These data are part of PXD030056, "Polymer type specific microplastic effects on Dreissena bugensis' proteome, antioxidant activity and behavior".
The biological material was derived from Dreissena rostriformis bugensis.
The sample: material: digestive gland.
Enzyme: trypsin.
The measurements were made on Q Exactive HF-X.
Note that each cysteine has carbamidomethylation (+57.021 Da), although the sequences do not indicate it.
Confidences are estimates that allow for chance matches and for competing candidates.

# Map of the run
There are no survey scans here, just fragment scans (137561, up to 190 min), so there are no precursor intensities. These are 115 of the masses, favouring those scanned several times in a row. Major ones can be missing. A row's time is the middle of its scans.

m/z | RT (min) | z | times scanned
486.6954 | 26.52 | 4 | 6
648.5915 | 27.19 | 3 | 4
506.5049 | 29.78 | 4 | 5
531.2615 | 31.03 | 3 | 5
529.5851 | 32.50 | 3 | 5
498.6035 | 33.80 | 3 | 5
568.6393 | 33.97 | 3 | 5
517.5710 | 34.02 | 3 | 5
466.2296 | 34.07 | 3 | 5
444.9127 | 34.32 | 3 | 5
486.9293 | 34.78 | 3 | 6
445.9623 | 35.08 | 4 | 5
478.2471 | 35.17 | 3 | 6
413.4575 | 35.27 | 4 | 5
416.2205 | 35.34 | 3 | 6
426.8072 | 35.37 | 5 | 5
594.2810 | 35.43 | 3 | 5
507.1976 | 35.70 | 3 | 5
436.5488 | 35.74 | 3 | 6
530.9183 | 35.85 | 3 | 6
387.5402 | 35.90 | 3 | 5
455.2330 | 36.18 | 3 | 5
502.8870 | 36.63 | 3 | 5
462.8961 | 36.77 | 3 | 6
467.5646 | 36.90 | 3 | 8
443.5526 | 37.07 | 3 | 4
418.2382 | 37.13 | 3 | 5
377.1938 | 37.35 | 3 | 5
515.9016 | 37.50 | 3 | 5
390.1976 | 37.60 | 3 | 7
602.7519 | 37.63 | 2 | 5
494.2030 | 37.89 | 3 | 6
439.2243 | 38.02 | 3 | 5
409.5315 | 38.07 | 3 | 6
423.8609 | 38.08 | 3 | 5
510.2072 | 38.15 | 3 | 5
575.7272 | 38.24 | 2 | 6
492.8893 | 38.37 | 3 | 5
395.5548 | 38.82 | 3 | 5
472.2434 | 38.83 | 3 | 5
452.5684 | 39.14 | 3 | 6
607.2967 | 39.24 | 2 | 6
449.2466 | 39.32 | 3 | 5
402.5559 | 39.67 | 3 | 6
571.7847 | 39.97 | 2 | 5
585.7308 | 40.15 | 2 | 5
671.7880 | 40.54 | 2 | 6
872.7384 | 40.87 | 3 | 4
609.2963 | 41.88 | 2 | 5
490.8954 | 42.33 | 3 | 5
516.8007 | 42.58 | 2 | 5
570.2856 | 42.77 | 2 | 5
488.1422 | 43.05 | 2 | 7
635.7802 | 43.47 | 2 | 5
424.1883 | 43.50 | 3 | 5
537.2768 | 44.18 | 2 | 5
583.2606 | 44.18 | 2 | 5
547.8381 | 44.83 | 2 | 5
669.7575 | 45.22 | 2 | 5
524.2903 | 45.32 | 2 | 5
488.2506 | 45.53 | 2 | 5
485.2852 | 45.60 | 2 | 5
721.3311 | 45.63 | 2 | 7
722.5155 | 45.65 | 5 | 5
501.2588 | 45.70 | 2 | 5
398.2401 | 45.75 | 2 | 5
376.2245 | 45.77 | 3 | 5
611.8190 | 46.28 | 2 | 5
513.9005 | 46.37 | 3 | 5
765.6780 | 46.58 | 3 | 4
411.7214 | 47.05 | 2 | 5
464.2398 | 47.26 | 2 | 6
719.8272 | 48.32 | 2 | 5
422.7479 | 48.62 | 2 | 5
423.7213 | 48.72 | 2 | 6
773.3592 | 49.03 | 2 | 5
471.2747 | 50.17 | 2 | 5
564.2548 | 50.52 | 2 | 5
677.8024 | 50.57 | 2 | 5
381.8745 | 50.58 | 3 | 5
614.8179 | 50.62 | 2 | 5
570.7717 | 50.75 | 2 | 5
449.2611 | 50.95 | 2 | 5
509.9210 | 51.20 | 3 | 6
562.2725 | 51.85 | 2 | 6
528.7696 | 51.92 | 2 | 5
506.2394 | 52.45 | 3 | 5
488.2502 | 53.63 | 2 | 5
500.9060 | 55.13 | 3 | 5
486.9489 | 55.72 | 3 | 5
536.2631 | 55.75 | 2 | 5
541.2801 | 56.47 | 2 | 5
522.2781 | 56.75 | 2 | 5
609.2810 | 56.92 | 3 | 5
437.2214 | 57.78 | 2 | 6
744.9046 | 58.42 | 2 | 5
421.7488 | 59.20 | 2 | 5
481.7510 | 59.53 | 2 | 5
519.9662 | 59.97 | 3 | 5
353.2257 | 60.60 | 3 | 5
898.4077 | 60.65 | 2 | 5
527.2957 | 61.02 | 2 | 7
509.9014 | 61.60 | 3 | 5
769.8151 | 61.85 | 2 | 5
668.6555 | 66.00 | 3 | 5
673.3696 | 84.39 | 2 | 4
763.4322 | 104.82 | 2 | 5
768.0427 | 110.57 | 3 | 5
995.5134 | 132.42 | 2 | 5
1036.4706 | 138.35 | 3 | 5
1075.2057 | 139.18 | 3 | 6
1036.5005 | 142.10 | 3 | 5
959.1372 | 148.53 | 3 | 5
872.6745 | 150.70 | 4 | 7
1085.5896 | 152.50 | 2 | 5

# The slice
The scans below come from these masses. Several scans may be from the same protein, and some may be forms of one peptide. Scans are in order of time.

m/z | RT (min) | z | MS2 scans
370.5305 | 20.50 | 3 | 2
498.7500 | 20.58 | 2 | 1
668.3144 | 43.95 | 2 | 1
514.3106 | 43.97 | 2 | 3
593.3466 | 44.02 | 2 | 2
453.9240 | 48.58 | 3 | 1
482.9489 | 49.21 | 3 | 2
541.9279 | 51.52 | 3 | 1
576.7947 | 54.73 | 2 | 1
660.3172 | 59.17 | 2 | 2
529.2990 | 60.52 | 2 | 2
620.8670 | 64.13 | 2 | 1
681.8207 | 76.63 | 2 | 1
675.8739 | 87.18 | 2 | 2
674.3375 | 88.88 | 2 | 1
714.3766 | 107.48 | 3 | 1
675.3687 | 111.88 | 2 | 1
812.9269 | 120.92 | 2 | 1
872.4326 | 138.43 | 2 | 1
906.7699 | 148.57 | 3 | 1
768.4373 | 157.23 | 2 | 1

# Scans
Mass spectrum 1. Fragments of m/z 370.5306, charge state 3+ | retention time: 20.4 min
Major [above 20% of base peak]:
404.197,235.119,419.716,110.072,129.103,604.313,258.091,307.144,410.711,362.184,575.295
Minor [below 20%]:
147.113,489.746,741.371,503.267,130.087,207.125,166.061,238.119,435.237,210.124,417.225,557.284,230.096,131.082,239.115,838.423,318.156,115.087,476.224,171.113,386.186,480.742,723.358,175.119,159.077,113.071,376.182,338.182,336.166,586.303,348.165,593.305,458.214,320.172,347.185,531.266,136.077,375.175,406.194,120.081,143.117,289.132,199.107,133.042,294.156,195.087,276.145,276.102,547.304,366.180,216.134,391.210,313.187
Identified fragments:
147.11: y1 +K
307.14: y2 +C
404.20: y3 +P
503.27: y4 +V
604.31: y5 +T
741.37: y6 +H
838.42: y7 +P
419.72: y7²⁺
171.11: b2 +IG
129.10: y1-H2O
130.09: y1-NH3
289.13: y2-H2O
386.19: y3-H2O
586.30: y5-H2O
723.36: y6-H2O
362.18: y6-H2O²⁺
410.71: y7-H2O²⁺
489.75: y9-H2O²⁺
143.12: a2
131.08: int GT-CO
159.08: int GT
199.11: int TP
207.13: int PH-CO
230.10: int PC-CO
235.12: int PH
239.12: int HT
258.09: int PC
318.16: int TPH-H2O
320.17: int HTV-H2O
336.17: int TPH
338.18: int HTV
435.24: int PHTV
110.07: H immonium
133.04: C(cam) immonium
What it could be:
1. IGTPHTVPCK, 99%
From: Small ribosomal subunit protein uS5 (DPMN_029942, A0A9D4RFX4, Dreissena polymorpha)

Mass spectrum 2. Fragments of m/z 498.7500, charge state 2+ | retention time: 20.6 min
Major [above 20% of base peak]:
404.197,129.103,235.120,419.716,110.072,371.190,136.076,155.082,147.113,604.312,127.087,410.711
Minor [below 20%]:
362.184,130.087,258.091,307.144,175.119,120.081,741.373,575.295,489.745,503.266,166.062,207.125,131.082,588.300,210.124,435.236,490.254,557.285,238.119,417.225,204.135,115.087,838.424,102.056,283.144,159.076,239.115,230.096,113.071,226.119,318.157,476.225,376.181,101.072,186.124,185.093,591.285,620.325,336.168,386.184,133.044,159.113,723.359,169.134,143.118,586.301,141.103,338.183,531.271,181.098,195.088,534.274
Relative to scan 1, the neutral mass is about 113.08 Da lighter. The peaks in common include that scan's y1, y2, y3, y4, y5, y6, y7 and y7²⁺.
Identified fragments:
147.11: y1 +K
307.14: y2 +C
404.20: y3 +P
503.27: y4 +V
604.31: y5 +T
741.37: y6 +H
371.19: y6²⁺
838.42: y7 +P
419.72: y7²⁺
159.08: b2 +GT
129.10: y1-H2O
130.09: y1-NH3
386.18: y3-H2O
586.30: y5-H2O
723.36: y6-H2O
362.18: y6-H2O²⁺
410.71: y7-H2O²⁺
238.12: b3-H2O
476.23: b5-H2O
575.30: b6-H2O
131.08: a2
489.75: parent-H2O²⁺
207.13: int PH-CO
230.10: int PC-CO
235.12: int PH
239.12: int HT
258.09: int PC
318.16: int TPH-H2O
336.17: int TPH
338.18: int HTV
435.24: int PHTV
110.07: H immonium
133.04: C(cam) immonium
What it could be:
1. GTPHTVPCK, 99%
From: Small ribosomal subunit protein uS5 (DPMN_029942, A0A9D4RFX4, Dreissena polymorpha)

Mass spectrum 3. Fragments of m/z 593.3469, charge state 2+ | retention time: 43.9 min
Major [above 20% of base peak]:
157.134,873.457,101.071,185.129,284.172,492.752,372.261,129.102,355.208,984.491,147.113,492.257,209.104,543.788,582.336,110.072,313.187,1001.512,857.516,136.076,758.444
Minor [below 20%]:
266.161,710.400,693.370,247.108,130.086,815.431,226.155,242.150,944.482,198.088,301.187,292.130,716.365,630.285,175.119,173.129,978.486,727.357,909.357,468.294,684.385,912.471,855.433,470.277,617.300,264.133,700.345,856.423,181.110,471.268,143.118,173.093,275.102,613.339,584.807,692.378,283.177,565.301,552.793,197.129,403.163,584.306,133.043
Identified fragments:
147.11: y1 +K
372.26: y3 +PK
758.44: y7
857.52: y8 +V
129.10: y1-H2O
130.09: y1-NH3
198.09: b3-H2O
What it could be:
1. GTGIVSAEVPKK, 90%
From: Small ribosomal subunit protein uS5 (DPMN_029942, A0A9D4RFX4, Dreissena polymorpha)

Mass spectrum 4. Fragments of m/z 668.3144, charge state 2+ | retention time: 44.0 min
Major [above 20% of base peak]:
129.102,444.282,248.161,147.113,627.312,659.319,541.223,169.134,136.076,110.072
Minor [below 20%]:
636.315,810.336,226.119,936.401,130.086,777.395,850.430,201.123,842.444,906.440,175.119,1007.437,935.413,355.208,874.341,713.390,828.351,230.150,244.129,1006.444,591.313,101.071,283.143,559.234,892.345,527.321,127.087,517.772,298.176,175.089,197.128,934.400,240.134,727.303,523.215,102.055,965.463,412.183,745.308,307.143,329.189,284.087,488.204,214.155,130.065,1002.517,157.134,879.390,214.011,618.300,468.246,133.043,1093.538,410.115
Identified fragments:
147.11: y1 +K
248.16: y2 +T
444.28: y4 +PV
591.31: y5 +M[Oxidation]
777.40: y6 +W
906.44: y7 +E
517.77: y8²⁺ +K
559.23: b5
745.31: b6 +W
892.35: b7 +M[Oxidation]
129.10: y1-H2O
130.09: y1-NH3
230.15: y2-H2O
527.32: y5-CH4SO
842.44: y7-CH4SO
284.09: b3-H2O
412.18: b4-H2O
541.22: b5-H2O
727.30: b6-H2O
828.35: b7-CH4SO
874.34: b7-H2O
102.06: a1
636.32: parent-CH4SO²⁺
659.32: parent-H2O²⁺
298.18: int PVT
What it could be:
1. EGDKEWM[Oxidation]PVTK, 99%
From: Small ribosomal subunit protein uS5 (DPMN_029942, A0A9D4RFX4, Dreissena polymorpha)

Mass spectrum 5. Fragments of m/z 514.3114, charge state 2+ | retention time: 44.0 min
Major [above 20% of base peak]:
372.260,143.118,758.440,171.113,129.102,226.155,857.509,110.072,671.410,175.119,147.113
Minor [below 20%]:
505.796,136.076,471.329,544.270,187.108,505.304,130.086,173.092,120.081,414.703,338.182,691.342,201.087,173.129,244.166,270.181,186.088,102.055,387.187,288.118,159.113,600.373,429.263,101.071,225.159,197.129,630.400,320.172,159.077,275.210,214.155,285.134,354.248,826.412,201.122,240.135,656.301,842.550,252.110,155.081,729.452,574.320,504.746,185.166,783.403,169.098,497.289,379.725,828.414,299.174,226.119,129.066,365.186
Against scan 3, the neutral mass is about 158.07 Da lighter. The peaks in common include that scan's y1, y3, y7 and y8.
Identified fragments:
147.11: y1 +K
275.21: y2 +K
372.26: y3 +P
471.33: y4 +V
600.37: y5 +E
671.41: y6 +A
758.44: y7 +S
379.73: y7²⁺
857.51: y8 +V
429.26: y8²⁺
171.11: b2 +GI
270.18: b3 +V
129.10: y1-H2O
130.09: y1-NH3
354.25: y3-H2O
143.12: a2
505.30: parent-H2O²⁺
505.80: parent-NH3²⁺
159.08: int SA
159.11: int VS-CO
169.10: int VS-H2O
173.09: int AE-CO
187.11: int VS
197.13: int VP
201.09: int AE
226.16: int PK
288.12: int SAE
387.19: int VSAE
102.06: E immonium
What it could be:
1. GIVSAEVPKK, 99%
From: Small ribosomal subunit protein uS5 (DPMN_029942, A0A9D4RFX4, Dreissena polymorpha)

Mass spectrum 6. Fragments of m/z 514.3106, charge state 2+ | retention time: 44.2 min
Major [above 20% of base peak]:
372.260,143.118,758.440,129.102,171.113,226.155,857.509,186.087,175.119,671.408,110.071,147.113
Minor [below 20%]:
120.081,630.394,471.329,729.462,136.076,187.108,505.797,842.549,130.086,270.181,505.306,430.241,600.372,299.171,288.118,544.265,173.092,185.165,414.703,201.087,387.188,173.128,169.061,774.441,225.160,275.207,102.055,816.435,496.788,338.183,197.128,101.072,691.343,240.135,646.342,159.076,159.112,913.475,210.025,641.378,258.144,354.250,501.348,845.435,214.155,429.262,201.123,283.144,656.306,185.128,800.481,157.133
Same precursor as scan 5 and at about the same time. The peaks in common include scan 5's y2, y3, y4, y5, y6, y7, y8 and y8²⁺.
Identified fragments:
147.11: y1 +K
275.21: y2 +K
372.26: y3 +P
471.33: y4 +V
600.37: y5 +E
671.41: y6 +A
758.44: y7 +S
857.51: y8 +V
429.26: y8²⁺
171.11: b2 +GI
270.18: b3 +V
129.10: y1-H2O
130.09: y1-NH3
354.25: y3-H2O
143.12: a2
505.31: parent-H2O²⁺
505.80: parent-NH3²⁺
159.08: int SA
159.11: int VS-CO
173.09: int AE-CO
187.11: int VS
197.13: int VP
201.09: int AE
226.16: int PK
240.14: int VSA-H2O
258.14: int VSA
288.12: int SAE
387.19: int VSAE
102.06: E immonium
What it could be:
1. GIVSAEVPKK, 99%
From: Small ribosomal subunit protein uS5 (DPMN_029942, A0A9D4RFX4, Dreissena polymorpha)

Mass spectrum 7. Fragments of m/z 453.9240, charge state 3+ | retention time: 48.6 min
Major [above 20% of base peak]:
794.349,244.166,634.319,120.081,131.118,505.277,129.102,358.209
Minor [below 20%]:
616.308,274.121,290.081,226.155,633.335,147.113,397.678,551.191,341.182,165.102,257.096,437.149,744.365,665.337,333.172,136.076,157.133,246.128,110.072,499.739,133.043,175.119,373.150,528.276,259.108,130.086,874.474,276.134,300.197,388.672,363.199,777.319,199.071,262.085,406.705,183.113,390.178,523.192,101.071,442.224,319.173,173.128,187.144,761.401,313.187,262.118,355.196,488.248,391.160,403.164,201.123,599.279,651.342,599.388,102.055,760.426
Identified fragments:
175.12: y1 +R
760.43: y6
874.47: y7 +N
187.14: a2
101.07: Q immonium
102.06: E immonium
What it could be:
1. ITATVNSLEQKR, 65%
From: mitogen-activated protein kinase kinase (DPMN_024512, A0A9D4LP16, Dreissena polymorpha), if the peptide is right
Likely also present: LCEFNPK (2+, m/z 454.22): y1 147.11, y2 244.17, b2 274.12, y3 358.21, b3 403.16, y4 505.28, y5 634.32, y6 794.35

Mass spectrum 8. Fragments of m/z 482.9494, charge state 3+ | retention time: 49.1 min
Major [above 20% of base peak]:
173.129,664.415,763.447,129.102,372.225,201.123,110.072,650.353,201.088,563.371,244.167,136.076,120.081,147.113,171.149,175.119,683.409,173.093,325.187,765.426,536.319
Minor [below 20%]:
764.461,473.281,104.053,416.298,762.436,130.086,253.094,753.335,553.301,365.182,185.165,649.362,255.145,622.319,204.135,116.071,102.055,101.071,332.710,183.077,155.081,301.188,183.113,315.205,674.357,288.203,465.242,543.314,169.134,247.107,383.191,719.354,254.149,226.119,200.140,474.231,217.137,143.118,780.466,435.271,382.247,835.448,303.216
Identified fragments:
147.11: y1 +K
204.14: y2 +G
372.23: y4 +PA
683.41: y7 +PTL
780.47: y8 +P
129.10: y1-H2O
130.09: y1-NH3
553.30: b5-NH3
649.36: b6-H2O
650.35: b6-NH3
325.19: b6-H2O²⁺
101.07: a1
200.14: a2
226.12: int PAG
What it could be:
1. QVVKDPPPTLPAGK, 90%
From: mitogen-activated protein kinase kinase (DPMN_024512, A0A9D4LP16, Dreissena polymorpha)

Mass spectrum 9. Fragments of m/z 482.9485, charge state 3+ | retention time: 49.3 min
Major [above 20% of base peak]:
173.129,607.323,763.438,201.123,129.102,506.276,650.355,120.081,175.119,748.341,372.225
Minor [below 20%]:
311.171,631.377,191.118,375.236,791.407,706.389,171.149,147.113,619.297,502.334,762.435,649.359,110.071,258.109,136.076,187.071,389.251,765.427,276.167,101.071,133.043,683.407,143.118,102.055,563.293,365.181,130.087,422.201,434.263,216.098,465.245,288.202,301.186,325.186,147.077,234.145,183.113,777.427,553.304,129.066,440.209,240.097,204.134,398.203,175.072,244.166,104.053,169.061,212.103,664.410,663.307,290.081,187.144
Same precursor as scan 8 and at about the same time. The peaks in common include scan 8's y1, y2, y4 and y7.
Identified fragments:
147.11: y1 +K
204.13: y2 +G
372.23: y4 +PA
683.41: y7 +PTL
129.10: y1-H2O
130.09: y1-NH3
763.44: y8-NH3
553.30: b5-NH3
649.36: b6-H2O
650.36: b6-NH3
325.19: b6-H2O²⁺
101.07: a1
What it could be:
1. QVVKDPPPTLPAGK, 90%
From: mitogen-activated protein kinase kinase (DPMN_024512, A0A9D4LP16, Dreissena polymorpha)

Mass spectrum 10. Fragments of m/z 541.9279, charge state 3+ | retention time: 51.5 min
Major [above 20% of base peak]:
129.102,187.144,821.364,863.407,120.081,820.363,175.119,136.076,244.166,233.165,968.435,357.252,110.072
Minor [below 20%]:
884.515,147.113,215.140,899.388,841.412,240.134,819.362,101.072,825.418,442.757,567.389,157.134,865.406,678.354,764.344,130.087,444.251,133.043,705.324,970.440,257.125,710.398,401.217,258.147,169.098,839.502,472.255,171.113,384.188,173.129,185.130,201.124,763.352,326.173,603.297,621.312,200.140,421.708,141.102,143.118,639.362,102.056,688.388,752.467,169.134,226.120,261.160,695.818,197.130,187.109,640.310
Identified fragments:
175.12: y1 +R
401.22: y3 +PE
472.26: y4 +A
603.30: y5 +M
863.41: y7 +PY
640.31: y11²⁺
215.14: b2 +TI
384.19: y3-NH3
695.82: y12-H2O²⁺
197.13: b2-H2O
326.17: b3-H2O
187.14: a2
102.06: E immonium
133.04: C(cam) immonium
136.08: Y immonium
What it could be:
1. TIEAGCKPYMAPER isolated at M+1, 99%
From: mitogen-activated protein kinase kinase (DPMN_024512, A0A9D4LP16, Dreissena polymorpha)

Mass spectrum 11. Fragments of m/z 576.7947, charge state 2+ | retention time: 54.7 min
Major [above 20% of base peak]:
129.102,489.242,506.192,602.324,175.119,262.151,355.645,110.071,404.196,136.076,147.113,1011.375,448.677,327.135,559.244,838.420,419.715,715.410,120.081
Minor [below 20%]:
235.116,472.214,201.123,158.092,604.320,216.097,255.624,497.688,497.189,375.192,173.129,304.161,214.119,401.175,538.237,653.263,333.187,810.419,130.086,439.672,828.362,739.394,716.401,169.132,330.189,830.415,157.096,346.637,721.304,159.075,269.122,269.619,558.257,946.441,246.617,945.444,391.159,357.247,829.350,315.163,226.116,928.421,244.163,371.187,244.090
Against scan 1, the neutral mass is about 43.00 Da heavier. Shared peaks include scan 1's y1, y3, y5, y7 and y7²⁺. Moved by the same mass: that scan's b2 to 214.12.
Identified fragments:
147.11: y1 +K
404.20: y3 +PC
604.32: y5 +TV
371.19: y6²⁺ +H
838.42: y7 +P
419.72: y7²⁺
157.10: b1 +[Carbamyl]-I
214.12: b2 +G
315.16: b3 +T
130.09: y1-NH3
129.10: a1
110.07: H immonium
What it could be:
1. [Carbamyl]-IGTPHTVPCK, 85%
From: Small ribosomal subunit protein uS5 (DPMN_029942, A0A9D4RFX4, Dreissena polymorpha)

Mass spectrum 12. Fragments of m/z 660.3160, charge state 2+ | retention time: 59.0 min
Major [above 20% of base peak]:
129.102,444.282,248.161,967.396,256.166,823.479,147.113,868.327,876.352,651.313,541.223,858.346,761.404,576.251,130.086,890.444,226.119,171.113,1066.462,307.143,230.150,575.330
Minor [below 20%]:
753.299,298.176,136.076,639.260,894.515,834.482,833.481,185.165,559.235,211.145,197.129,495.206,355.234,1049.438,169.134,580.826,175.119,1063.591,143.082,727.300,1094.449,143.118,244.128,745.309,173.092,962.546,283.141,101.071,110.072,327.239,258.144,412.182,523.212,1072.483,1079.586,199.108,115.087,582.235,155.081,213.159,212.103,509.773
Against scan 4, the neutral mass is about 16.00 Da lighter. Shared peaks include that scan's b5, b6, y1, y2 and y4. Shifted by that mass, divided by the ion's charge: that scan's b7 to 876.35, y6 to 761.40, y7 to 890.44, y8²⁺ to 509.77.
Identified fragments:
147.11: y1 +K
248.16: y2 +T
444.28: y4 +PV
761.40: y6 +WM
890.44: y7 +E
509.77: y8²⁺ +K
559.24: b5
745.31: b6 +W
876.35: b7 +M
1072.48: b9 +PV
129.10: y1-H2O
130.09: y1-NH3
230.15: y2-H2O
412.18: b4-H2O
541.22: b5-H2O
727.30: b6-H2O
858.35: b7-H2O
651.31: parent-H2O²⁺
298.18: int PVT
What it could be:
1. EGDKEWMPVTK, 99%
From: Small ribosomal subunit protein uS5 (DPMN_029942, A0A9D4RFX4, Dreissena polymorpha)

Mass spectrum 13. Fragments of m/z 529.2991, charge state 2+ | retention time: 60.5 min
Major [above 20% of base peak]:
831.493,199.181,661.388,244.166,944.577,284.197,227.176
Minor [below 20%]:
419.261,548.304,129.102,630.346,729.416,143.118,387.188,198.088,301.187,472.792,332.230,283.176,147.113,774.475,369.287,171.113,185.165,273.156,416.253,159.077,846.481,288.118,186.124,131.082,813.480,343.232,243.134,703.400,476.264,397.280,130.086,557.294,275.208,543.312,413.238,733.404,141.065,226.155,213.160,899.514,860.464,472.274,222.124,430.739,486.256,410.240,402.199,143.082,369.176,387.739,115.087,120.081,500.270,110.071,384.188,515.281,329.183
Relative to scan 3, this peptide measures about 128.10 Da lighter. The peaks in common include that scan's y1. Moved by the same mass: scan 3's y3 to 244.17 (y2 here), y7 to 630.35 (y6 here), y8 to 729.42 (y7 here).
Identified fragments:
147.11: y1 +K
244.17: y2 +P
343.23: y3 +V
472.27: y4 +E
543.31: y5 +A
630.35: y6 +S
729.42: y7 +V
899.51: y9 +GI
159.08: b2 +GT
329.18: b4 +GI
515.28: b6 +VS
129.10: y1-H2O
130.09: y1-NH3
226.16: y2-H2O
413.24: y8-NH3²⁺
141.07: b2-H2O
198.09: b3-H2O
410.24: b5-H2O
131.08: a2
301.19: a4
What it could be:
1. GTGIVSAEVPK, 99%
From: Small ribosomal subunit protein uS5 (DPMN_029942, A0A9D4RFX4, Dreissena polymorpha)
Likely also present: ILGLIESGKK (2+, m/z 529.33): b2 227.18, y2 275.21, b3 284.20, y3 332.23, b4 397.28, y4 419.26, y5 548.30, y6 661.39, y7 774.48, y8 831.49, y9 944.58

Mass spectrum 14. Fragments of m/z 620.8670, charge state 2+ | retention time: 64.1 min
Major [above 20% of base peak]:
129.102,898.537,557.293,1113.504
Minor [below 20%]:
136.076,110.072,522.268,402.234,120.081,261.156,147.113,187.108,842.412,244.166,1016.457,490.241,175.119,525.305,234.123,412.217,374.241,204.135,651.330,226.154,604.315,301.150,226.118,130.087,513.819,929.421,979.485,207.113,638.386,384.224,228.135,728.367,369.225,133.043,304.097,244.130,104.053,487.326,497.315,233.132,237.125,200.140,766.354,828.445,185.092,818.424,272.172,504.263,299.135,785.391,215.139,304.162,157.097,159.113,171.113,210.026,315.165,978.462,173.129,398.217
Identified fragments:
147.11: y1 +K
261.16: y2 +N
374.24: y3 +I
487.33: y4 +L
898.54: y8
513.82: y9²⁺ +K
129.10: y1-H2O
130.09: y1-NH3
244.13: y2-NH3
187.11: a2
What it could be:
1. DVKPSNILINK, 99%
From: mitogen-activated protein kinase kinase (DPMN_024512, A0A9D4LP16, Dreissena polymorpha)

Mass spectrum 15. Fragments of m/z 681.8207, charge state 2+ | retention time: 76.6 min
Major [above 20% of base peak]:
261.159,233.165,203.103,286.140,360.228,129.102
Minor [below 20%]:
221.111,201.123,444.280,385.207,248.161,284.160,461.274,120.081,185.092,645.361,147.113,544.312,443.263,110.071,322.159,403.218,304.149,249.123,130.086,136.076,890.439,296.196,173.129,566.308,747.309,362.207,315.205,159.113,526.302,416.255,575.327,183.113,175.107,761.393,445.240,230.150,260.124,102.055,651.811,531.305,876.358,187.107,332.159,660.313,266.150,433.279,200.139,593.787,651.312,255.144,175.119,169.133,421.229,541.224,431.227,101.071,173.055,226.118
Identified fragments:
147.11: y1 +K
248.16: y2 +T
444.28: y4 +PV
575.33: y5 +M
761.39: y6 +W
890.44: y7 +E
173.06: b1 +[Carbamyl]-E
129.10: y1-H2O
130.09: y1-NH3
230.15: y2-H2O
102.06: E immonium
What it could be:
1. [Carbamyl]-EGDKEWMPVTK, 40%
From: Small ribosomal subunit protein uS5 (DPMN_029942, A0A9D4RFX4, Dreissena polymorpha), if the peptide is right

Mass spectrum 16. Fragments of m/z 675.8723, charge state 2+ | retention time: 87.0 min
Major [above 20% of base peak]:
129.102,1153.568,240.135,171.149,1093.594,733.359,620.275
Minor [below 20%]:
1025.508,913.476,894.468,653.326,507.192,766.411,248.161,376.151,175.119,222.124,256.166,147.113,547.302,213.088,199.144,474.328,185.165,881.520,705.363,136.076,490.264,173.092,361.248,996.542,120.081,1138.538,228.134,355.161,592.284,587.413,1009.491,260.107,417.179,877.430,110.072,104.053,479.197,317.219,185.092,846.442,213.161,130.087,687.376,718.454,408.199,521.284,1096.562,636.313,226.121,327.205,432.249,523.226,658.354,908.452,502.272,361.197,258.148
Identified fragments:
147.11: y1 +K
361.25: y3 +TI
474.33: y4 +L
587.41: y5 +I
507.19: b4
877.43: b7 +RTI
129.10: y1-H2O
130.09: y1-NH3
479.20: a4
104.05: M immonium
120.08: F immonium
What it could be:
1. FM[Oxidation]DPRTILTIK, 35%
2. PYIIEM[Oxidation]NLLTK, 15%
Different peptides fit this precursor.
From: C3H1-type domain-containing protein (DPMN_077021, A0A9D3YJQ4, Dreissena polymorpha), if the peptide is right
Likely also present: VVGAMQLYSVER (2+, m/z 676.35): y1 175.12, b2 199.14, b3 256.17, b4 327.21, y4 490.26, y5 653.33, y6 766.41, y7 894.47, y8 1025.51, y10 1153.57

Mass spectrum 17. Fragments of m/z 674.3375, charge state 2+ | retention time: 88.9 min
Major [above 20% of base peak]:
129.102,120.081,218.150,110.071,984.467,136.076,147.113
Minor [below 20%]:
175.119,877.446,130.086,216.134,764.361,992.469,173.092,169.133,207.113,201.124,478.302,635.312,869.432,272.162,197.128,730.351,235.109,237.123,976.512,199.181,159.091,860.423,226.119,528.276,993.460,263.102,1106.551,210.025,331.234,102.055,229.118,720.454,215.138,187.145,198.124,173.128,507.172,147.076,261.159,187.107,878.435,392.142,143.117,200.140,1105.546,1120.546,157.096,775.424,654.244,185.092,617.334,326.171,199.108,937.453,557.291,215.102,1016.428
Identified fragments:
147.11: y1 +K
218.15: y2 +A
331.23: y3 +I
478.30: y4 +F
869.43: y7 +FED
984.47: y8 +D
235.11: b2 +FS
1016.43: b8
129.10: y1-H2O
130.09: y1-NH3
200.14: y2-H2O
201.12: y2-NH3
207.11: a2
392.14: int DFE
507.17: int DFED
102.06: E immonium
120.08: F immonium
What it could be:
1. FSKDFEDFIAK isolated at M+1, 99%
From: mitogen-activated protein kinase kinase (DPMN_024512, A0A9D4LP16, Dreissena polymorpha)

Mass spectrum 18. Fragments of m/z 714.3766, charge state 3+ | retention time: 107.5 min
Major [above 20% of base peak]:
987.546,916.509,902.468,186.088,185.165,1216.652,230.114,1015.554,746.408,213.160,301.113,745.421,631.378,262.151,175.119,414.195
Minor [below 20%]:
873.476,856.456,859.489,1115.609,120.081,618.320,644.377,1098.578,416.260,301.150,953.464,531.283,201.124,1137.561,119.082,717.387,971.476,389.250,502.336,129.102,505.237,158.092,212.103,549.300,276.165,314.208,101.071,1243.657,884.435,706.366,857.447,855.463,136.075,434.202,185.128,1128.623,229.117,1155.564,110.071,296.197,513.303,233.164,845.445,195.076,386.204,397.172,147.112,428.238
Identified fragments:
175.12: y1 +R
416.26: y3 +QI
531.28: y4 +D
644.38: y5 +L
745.42: y6 +T
873.48: y7 +Q
884.44: b8
971.48: b9 +S
1155.56: b11 +PS
158.09: y1-NH3
855.46: y7-H2O
856.46: y7-NH3
428.24: y7-H2O²⁺
953.46: b9-H2O
1137.56: b11-H2O
233.16: a2
101.07: Q immonium
110.07: H immonium
120.08: F immonium
What it could be:
1. IFCVHGGLSPSIQTLDQIR, 99%
From: Serine/threonine-protein phosphatase (DPMN_053642, A0A9D4CLQ7, Dreissena polymorpha)

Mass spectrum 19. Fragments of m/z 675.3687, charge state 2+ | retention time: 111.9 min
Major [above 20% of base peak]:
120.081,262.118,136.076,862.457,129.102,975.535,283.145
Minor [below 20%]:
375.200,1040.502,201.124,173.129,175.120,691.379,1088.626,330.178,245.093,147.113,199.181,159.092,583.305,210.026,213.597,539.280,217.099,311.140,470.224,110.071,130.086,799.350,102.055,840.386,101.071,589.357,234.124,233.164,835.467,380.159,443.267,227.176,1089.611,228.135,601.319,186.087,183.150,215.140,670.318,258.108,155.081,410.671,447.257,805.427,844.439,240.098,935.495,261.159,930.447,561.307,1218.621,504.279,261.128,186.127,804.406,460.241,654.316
Identified fragments:
147.11: y1 +K
589.36: y5
805.43: y7 +TD
862.46: y8 +G
975.54: y9 +I
1088.63: y10 +I
262.12: b2 +FN
375.20: b3 +I
129.10: y1-H2O
130.09: y1-NH3
844.44: y8-H2O
245.09: b2-NH3
234.12: a2
199.18: int II-CO
215.14: int TL
227.18: int II
228.14: int NI
120.08: F immonium
What it could be:
1. FNIIGTDTLIDK, 99%
From: B30.2/SPRY domain-containing protein (DPMN_032399, A0A9D4RHX6, Dreissena polymorpha)

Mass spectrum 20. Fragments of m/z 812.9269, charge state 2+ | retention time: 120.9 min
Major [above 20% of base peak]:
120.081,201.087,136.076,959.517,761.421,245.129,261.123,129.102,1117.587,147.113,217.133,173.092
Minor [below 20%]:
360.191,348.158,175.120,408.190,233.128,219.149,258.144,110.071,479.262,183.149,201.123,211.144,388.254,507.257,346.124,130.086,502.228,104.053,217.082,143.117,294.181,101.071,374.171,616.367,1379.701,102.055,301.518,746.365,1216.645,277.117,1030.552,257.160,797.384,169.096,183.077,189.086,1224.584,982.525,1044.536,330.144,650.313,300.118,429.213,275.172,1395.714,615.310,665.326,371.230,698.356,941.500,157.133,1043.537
Identified fragments:
147.11: y1 +K
388.25: y3 +QL
761.42: y6 +PFE
959.52: y8 +PT
1030.55: y9 +A
1117.59: y10 +S
1216.65: y11 +V
1379.70: y12 +Y
245.13: b2 +FP
408.19: b3 +Y
507.26: b4 +V
665.33: b6 +SA
129.10: y1-H2O
130.09: y1-NH3
371.23: y3-NH3
941.50: y8-H2O
217.13: a2
479.26: a4
169.10: int AP
233.13: int PY-CO
258.14: int VSA
261.12: int PY
277.12: int FE
360.19: int PYV
374.17: int PFE
502.23: int PFEQ
615.31: int PFEQL
101.07: Q immonium
102.06: E immonium
120.08: F immonium
136.08: Y immonium
What it could be:
1. FPYVSAPTPFEQLK isolated at M+1, 85%
2. FPYVSAPTPFELQK isolated at M+1, 15%
These differ by one swap of neighbours.
From: mitogen-activated protein kinase kinase (DPMN_024512, A0A9D4LP16, Dreissena polymorpha)

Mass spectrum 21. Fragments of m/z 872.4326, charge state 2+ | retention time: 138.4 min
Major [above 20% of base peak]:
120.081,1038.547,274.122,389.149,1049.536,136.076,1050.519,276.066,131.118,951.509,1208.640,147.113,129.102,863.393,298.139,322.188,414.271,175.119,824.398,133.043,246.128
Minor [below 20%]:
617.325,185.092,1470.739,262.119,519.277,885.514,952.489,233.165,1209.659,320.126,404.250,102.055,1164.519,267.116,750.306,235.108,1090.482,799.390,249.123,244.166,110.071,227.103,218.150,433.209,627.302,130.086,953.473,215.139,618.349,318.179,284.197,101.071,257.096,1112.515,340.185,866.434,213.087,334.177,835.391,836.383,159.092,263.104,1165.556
Identified fragments:
147.11: y1 +K
218.15: y2 +A
404.25: y4 +SV
519.28: y5 +D
618.35: y6 +V
951.51: y9 +GYL
1038.55: y10 +S
1208.64: y12 +GI
1470.74: y14 +DF
274.12: b2 +LC
389.15: b3 +D
129.10: y1-H2O
130.09: y1-NH3
246.13: a2
318.18: int FGI
320.13: int DFG
334.18: int GYL
433.21: int DFGI
120.08: F immonium
133.04: C(cam) immonium
136.08: Y immonium
What it could be:
1. LCDFGISGYLVDSVAK, 99%
From: mitogen-activated protein kinase kinase (DPMN_024512, A0A9D4LP16, Dreissena polymorpha)

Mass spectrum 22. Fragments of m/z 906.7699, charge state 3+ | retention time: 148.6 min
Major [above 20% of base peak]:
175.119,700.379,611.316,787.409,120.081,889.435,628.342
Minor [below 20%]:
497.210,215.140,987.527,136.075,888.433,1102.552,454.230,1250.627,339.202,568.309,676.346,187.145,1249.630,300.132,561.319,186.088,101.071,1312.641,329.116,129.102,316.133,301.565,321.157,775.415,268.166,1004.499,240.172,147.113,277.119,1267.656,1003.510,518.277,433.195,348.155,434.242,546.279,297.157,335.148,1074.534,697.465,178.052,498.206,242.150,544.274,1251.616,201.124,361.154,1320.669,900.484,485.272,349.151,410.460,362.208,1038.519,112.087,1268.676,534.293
Identified fragments:
175.12: y1 +R
335.15: y2 +C
561.32: y4 +LI
676.35: y5 +D
775.42: y6 +V
1074.53: y9 +ANN
186.09: b3 +GAG
349.15: b4 +Y
101.07: a2
321.16: a4
300.13: int ANN
112.09: R-NH3 immonium
120.08: F immonium
136.08: Y immonium
What it could be:
1. GAGYLFGSDVVSQFNTANNVDLICR isolated at M+1, 80%
2. GAGYLFGSDVVSQFN[Deamidated]TANNVDLICR, 5%
Deamidation and a 13C precursor both add about 1 Da.
From: Serine/threonine-protein phosphatase (DPMN_053642, A0A9D4CLQ7, Dreissena polymorpha)

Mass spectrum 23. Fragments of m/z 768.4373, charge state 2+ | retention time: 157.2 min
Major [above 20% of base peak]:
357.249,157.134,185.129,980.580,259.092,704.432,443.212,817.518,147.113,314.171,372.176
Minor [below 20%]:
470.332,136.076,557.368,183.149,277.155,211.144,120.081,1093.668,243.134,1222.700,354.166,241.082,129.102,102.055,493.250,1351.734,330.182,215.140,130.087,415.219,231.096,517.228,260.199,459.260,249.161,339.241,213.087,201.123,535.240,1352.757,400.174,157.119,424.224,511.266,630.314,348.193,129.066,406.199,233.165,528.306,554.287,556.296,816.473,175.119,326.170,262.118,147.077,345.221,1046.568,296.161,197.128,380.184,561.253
Identified fragments:
147.11: y1 +K
260.20: y2 +I
357.25: y3 +P
470.33: y4 +L
557.37: y5 +S
704.43: y6 +F
817.52: y7 +L
980.58: y8 +Y
1093.67: y9 +I
1222.70: y10 +E
1351.73: y11 +E
185.13: b2 +AL
314.17: b3 +E
443.21: b4 +E
556.30: b5 +I
129.10: y1-H2O
130.09: y1-NH3
339.24: y3-H2O
296.16: b3-H2O
157.13: a2
415.22: a4
528.31: a5
183.15: int LP-CO
201.12: int SL
211.14: int LP
215.14: int LE-CO
231.10: int EE-CO
241.08: int EE-H2O
243.13: int LE
249.16: int IY-CO
259.09: int EE
277.16: int IY
330.18: int LFS-H2O
348.19: int LFS
354.17: int LEE-H2O
372.18: int LEE
406.20: int EIY
424.22: int YLF
535.24: int EEIY
102.06: E immonium
120.08: F immonium
136.08: Y immonium
What it could be:
1. ALEEIYLFSLPIK, 99%
From: Small ribosomal subunit protein uS5 (DPMN_029942, A0A9D4RFX4, Dreissena polymorpha)

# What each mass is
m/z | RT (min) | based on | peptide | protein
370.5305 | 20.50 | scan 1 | IGTPHTVPCK | Small ribosomal subunit protein uS5 (A0A9D4RFX4)
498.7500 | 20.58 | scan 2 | GTPHTVPCK | Small ribosomal subunit protein uS5 (A0A9D4RFX4)
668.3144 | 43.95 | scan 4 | EGDKEWM[Oxidation]PVTK | Small ribosomal subunit protein uS5 (A0A9D4RFX4)
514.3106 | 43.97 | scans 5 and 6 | GIVSAEVPKK | Small ribosomal subunit protein uS5 (A0A9D4RFX4)
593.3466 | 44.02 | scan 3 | GTGIVSAEVPKK | Small ribosomal subunit protein uS5 (A0A9D4RFX4)
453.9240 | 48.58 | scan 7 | ITATVNSLEQKR (uncertain) | mitogen-activated protein kinase kinase (A0A9D4LP16), if the peptide is right
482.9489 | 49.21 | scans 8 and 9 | QVVKDPPPTLPAGK | mitogen-activated protein kinase kinase (A0A9D4LP16)
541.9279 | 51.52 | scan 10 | TIEAGCKPYMAPER isolated at M+1 | mitogen-activated protein kinase kinase (A0A9D4LP16)
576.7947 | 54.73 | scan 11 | [Carbamyl]-IGTPHTVPCK | Small ribosomal subunit protein uS5 (A0A9D4RFX4)
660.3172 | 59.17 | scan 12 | EGDKEWMPVTK | Small ribosomal subunit protein uS5 (A0A9D4RFX4)
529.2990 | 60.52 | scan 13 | GTGIVSAEVPK | Small ribosomal subunit protein uS5 (A0A9D4RFX4)
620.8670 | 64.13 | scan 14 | DVKPSNILINK | mitogen-activated protein kinase kinase (A0A9D4LP16)
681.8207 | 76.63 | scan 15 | [Carbamyl]-EGDKEWMPVTK (only a guess) | Small ribosomal subunit protein uS5 (A0A9D4RFX4), if the peptide is right
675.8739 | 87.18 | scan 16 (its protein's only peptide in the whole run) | FM[Oxidation]DPRTILTIK (only a guess) | C3H1-type domain-containing protein (A0A9D3YJQ4), if the peptide is right (rests on one peptide)
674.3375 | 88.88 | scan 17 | FSKDFEDFIAK isolated at M+1 | mitogen-activated protein kinase kinase (A0A9D4LP16)
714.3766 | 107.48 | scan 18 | IFCVHGGLSPSIQTLDQIR | Serine/threonine-protein phosphatase (A0A9D4CLQ7)
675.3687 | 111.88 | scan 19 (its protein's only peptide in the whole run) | FNIIGTDTLIDK | B30.2/SPRY domain-containing protein (A0A9D4RHX6) (rests on one peptide)
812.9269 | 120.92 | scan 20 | FPYVSAPTPFEQLK isolated at M+1 | mitogen-activated protein kinase kinase (A0A9D4LP16)
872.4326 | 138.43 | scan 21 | LCDFGISGYLVDSVAK | mitogen-activated protein kinase kinase (A0A9D4LP16)
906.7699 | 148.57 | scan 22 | GAGYLFGSDVVSQFNTANNVDLICR isolated at M+1 (uncertain) | Serine/threonine-protein phosphatase (A0A9D4CLQ7)
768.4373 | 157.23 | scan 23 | ALEEIYLFSLPIK | Small ribosomal subunit protein uS5 (A0A9D4RFX4)

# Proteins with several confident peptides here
- Scans 1, 2, 3, 4, 5, 6, 11, 12, 13 and 23: 7 peptides of Small ribosomal subunit protein uS5 (DPMN_029942, A0A9D4RFX4, Dreissena polymorpha). These scans cover residues 52-62, 74-86, 171-180 and 198-209 of its 287 residues. Scan 15 may belong here too.
- Scans 8, 9, 10, 14, 17, 20 and 21: 6 peptides of mitogen-activated protein kinase kinase (DPMN_024512, A0A9D4LP16, Dreissena polymorpha). These scans cover residues 181-191, 197-226 and 257-295 of its 343 residues. Scan 7 may belong here too.
- Scans 18 and 22: 2 peptides of Serine/threonine-protein phosphatase (DPMN_053642, A0A9D4CLQ7, Dreissena polymorpha). These scans cover residues 160-178 and 212-236 of its 307 residues.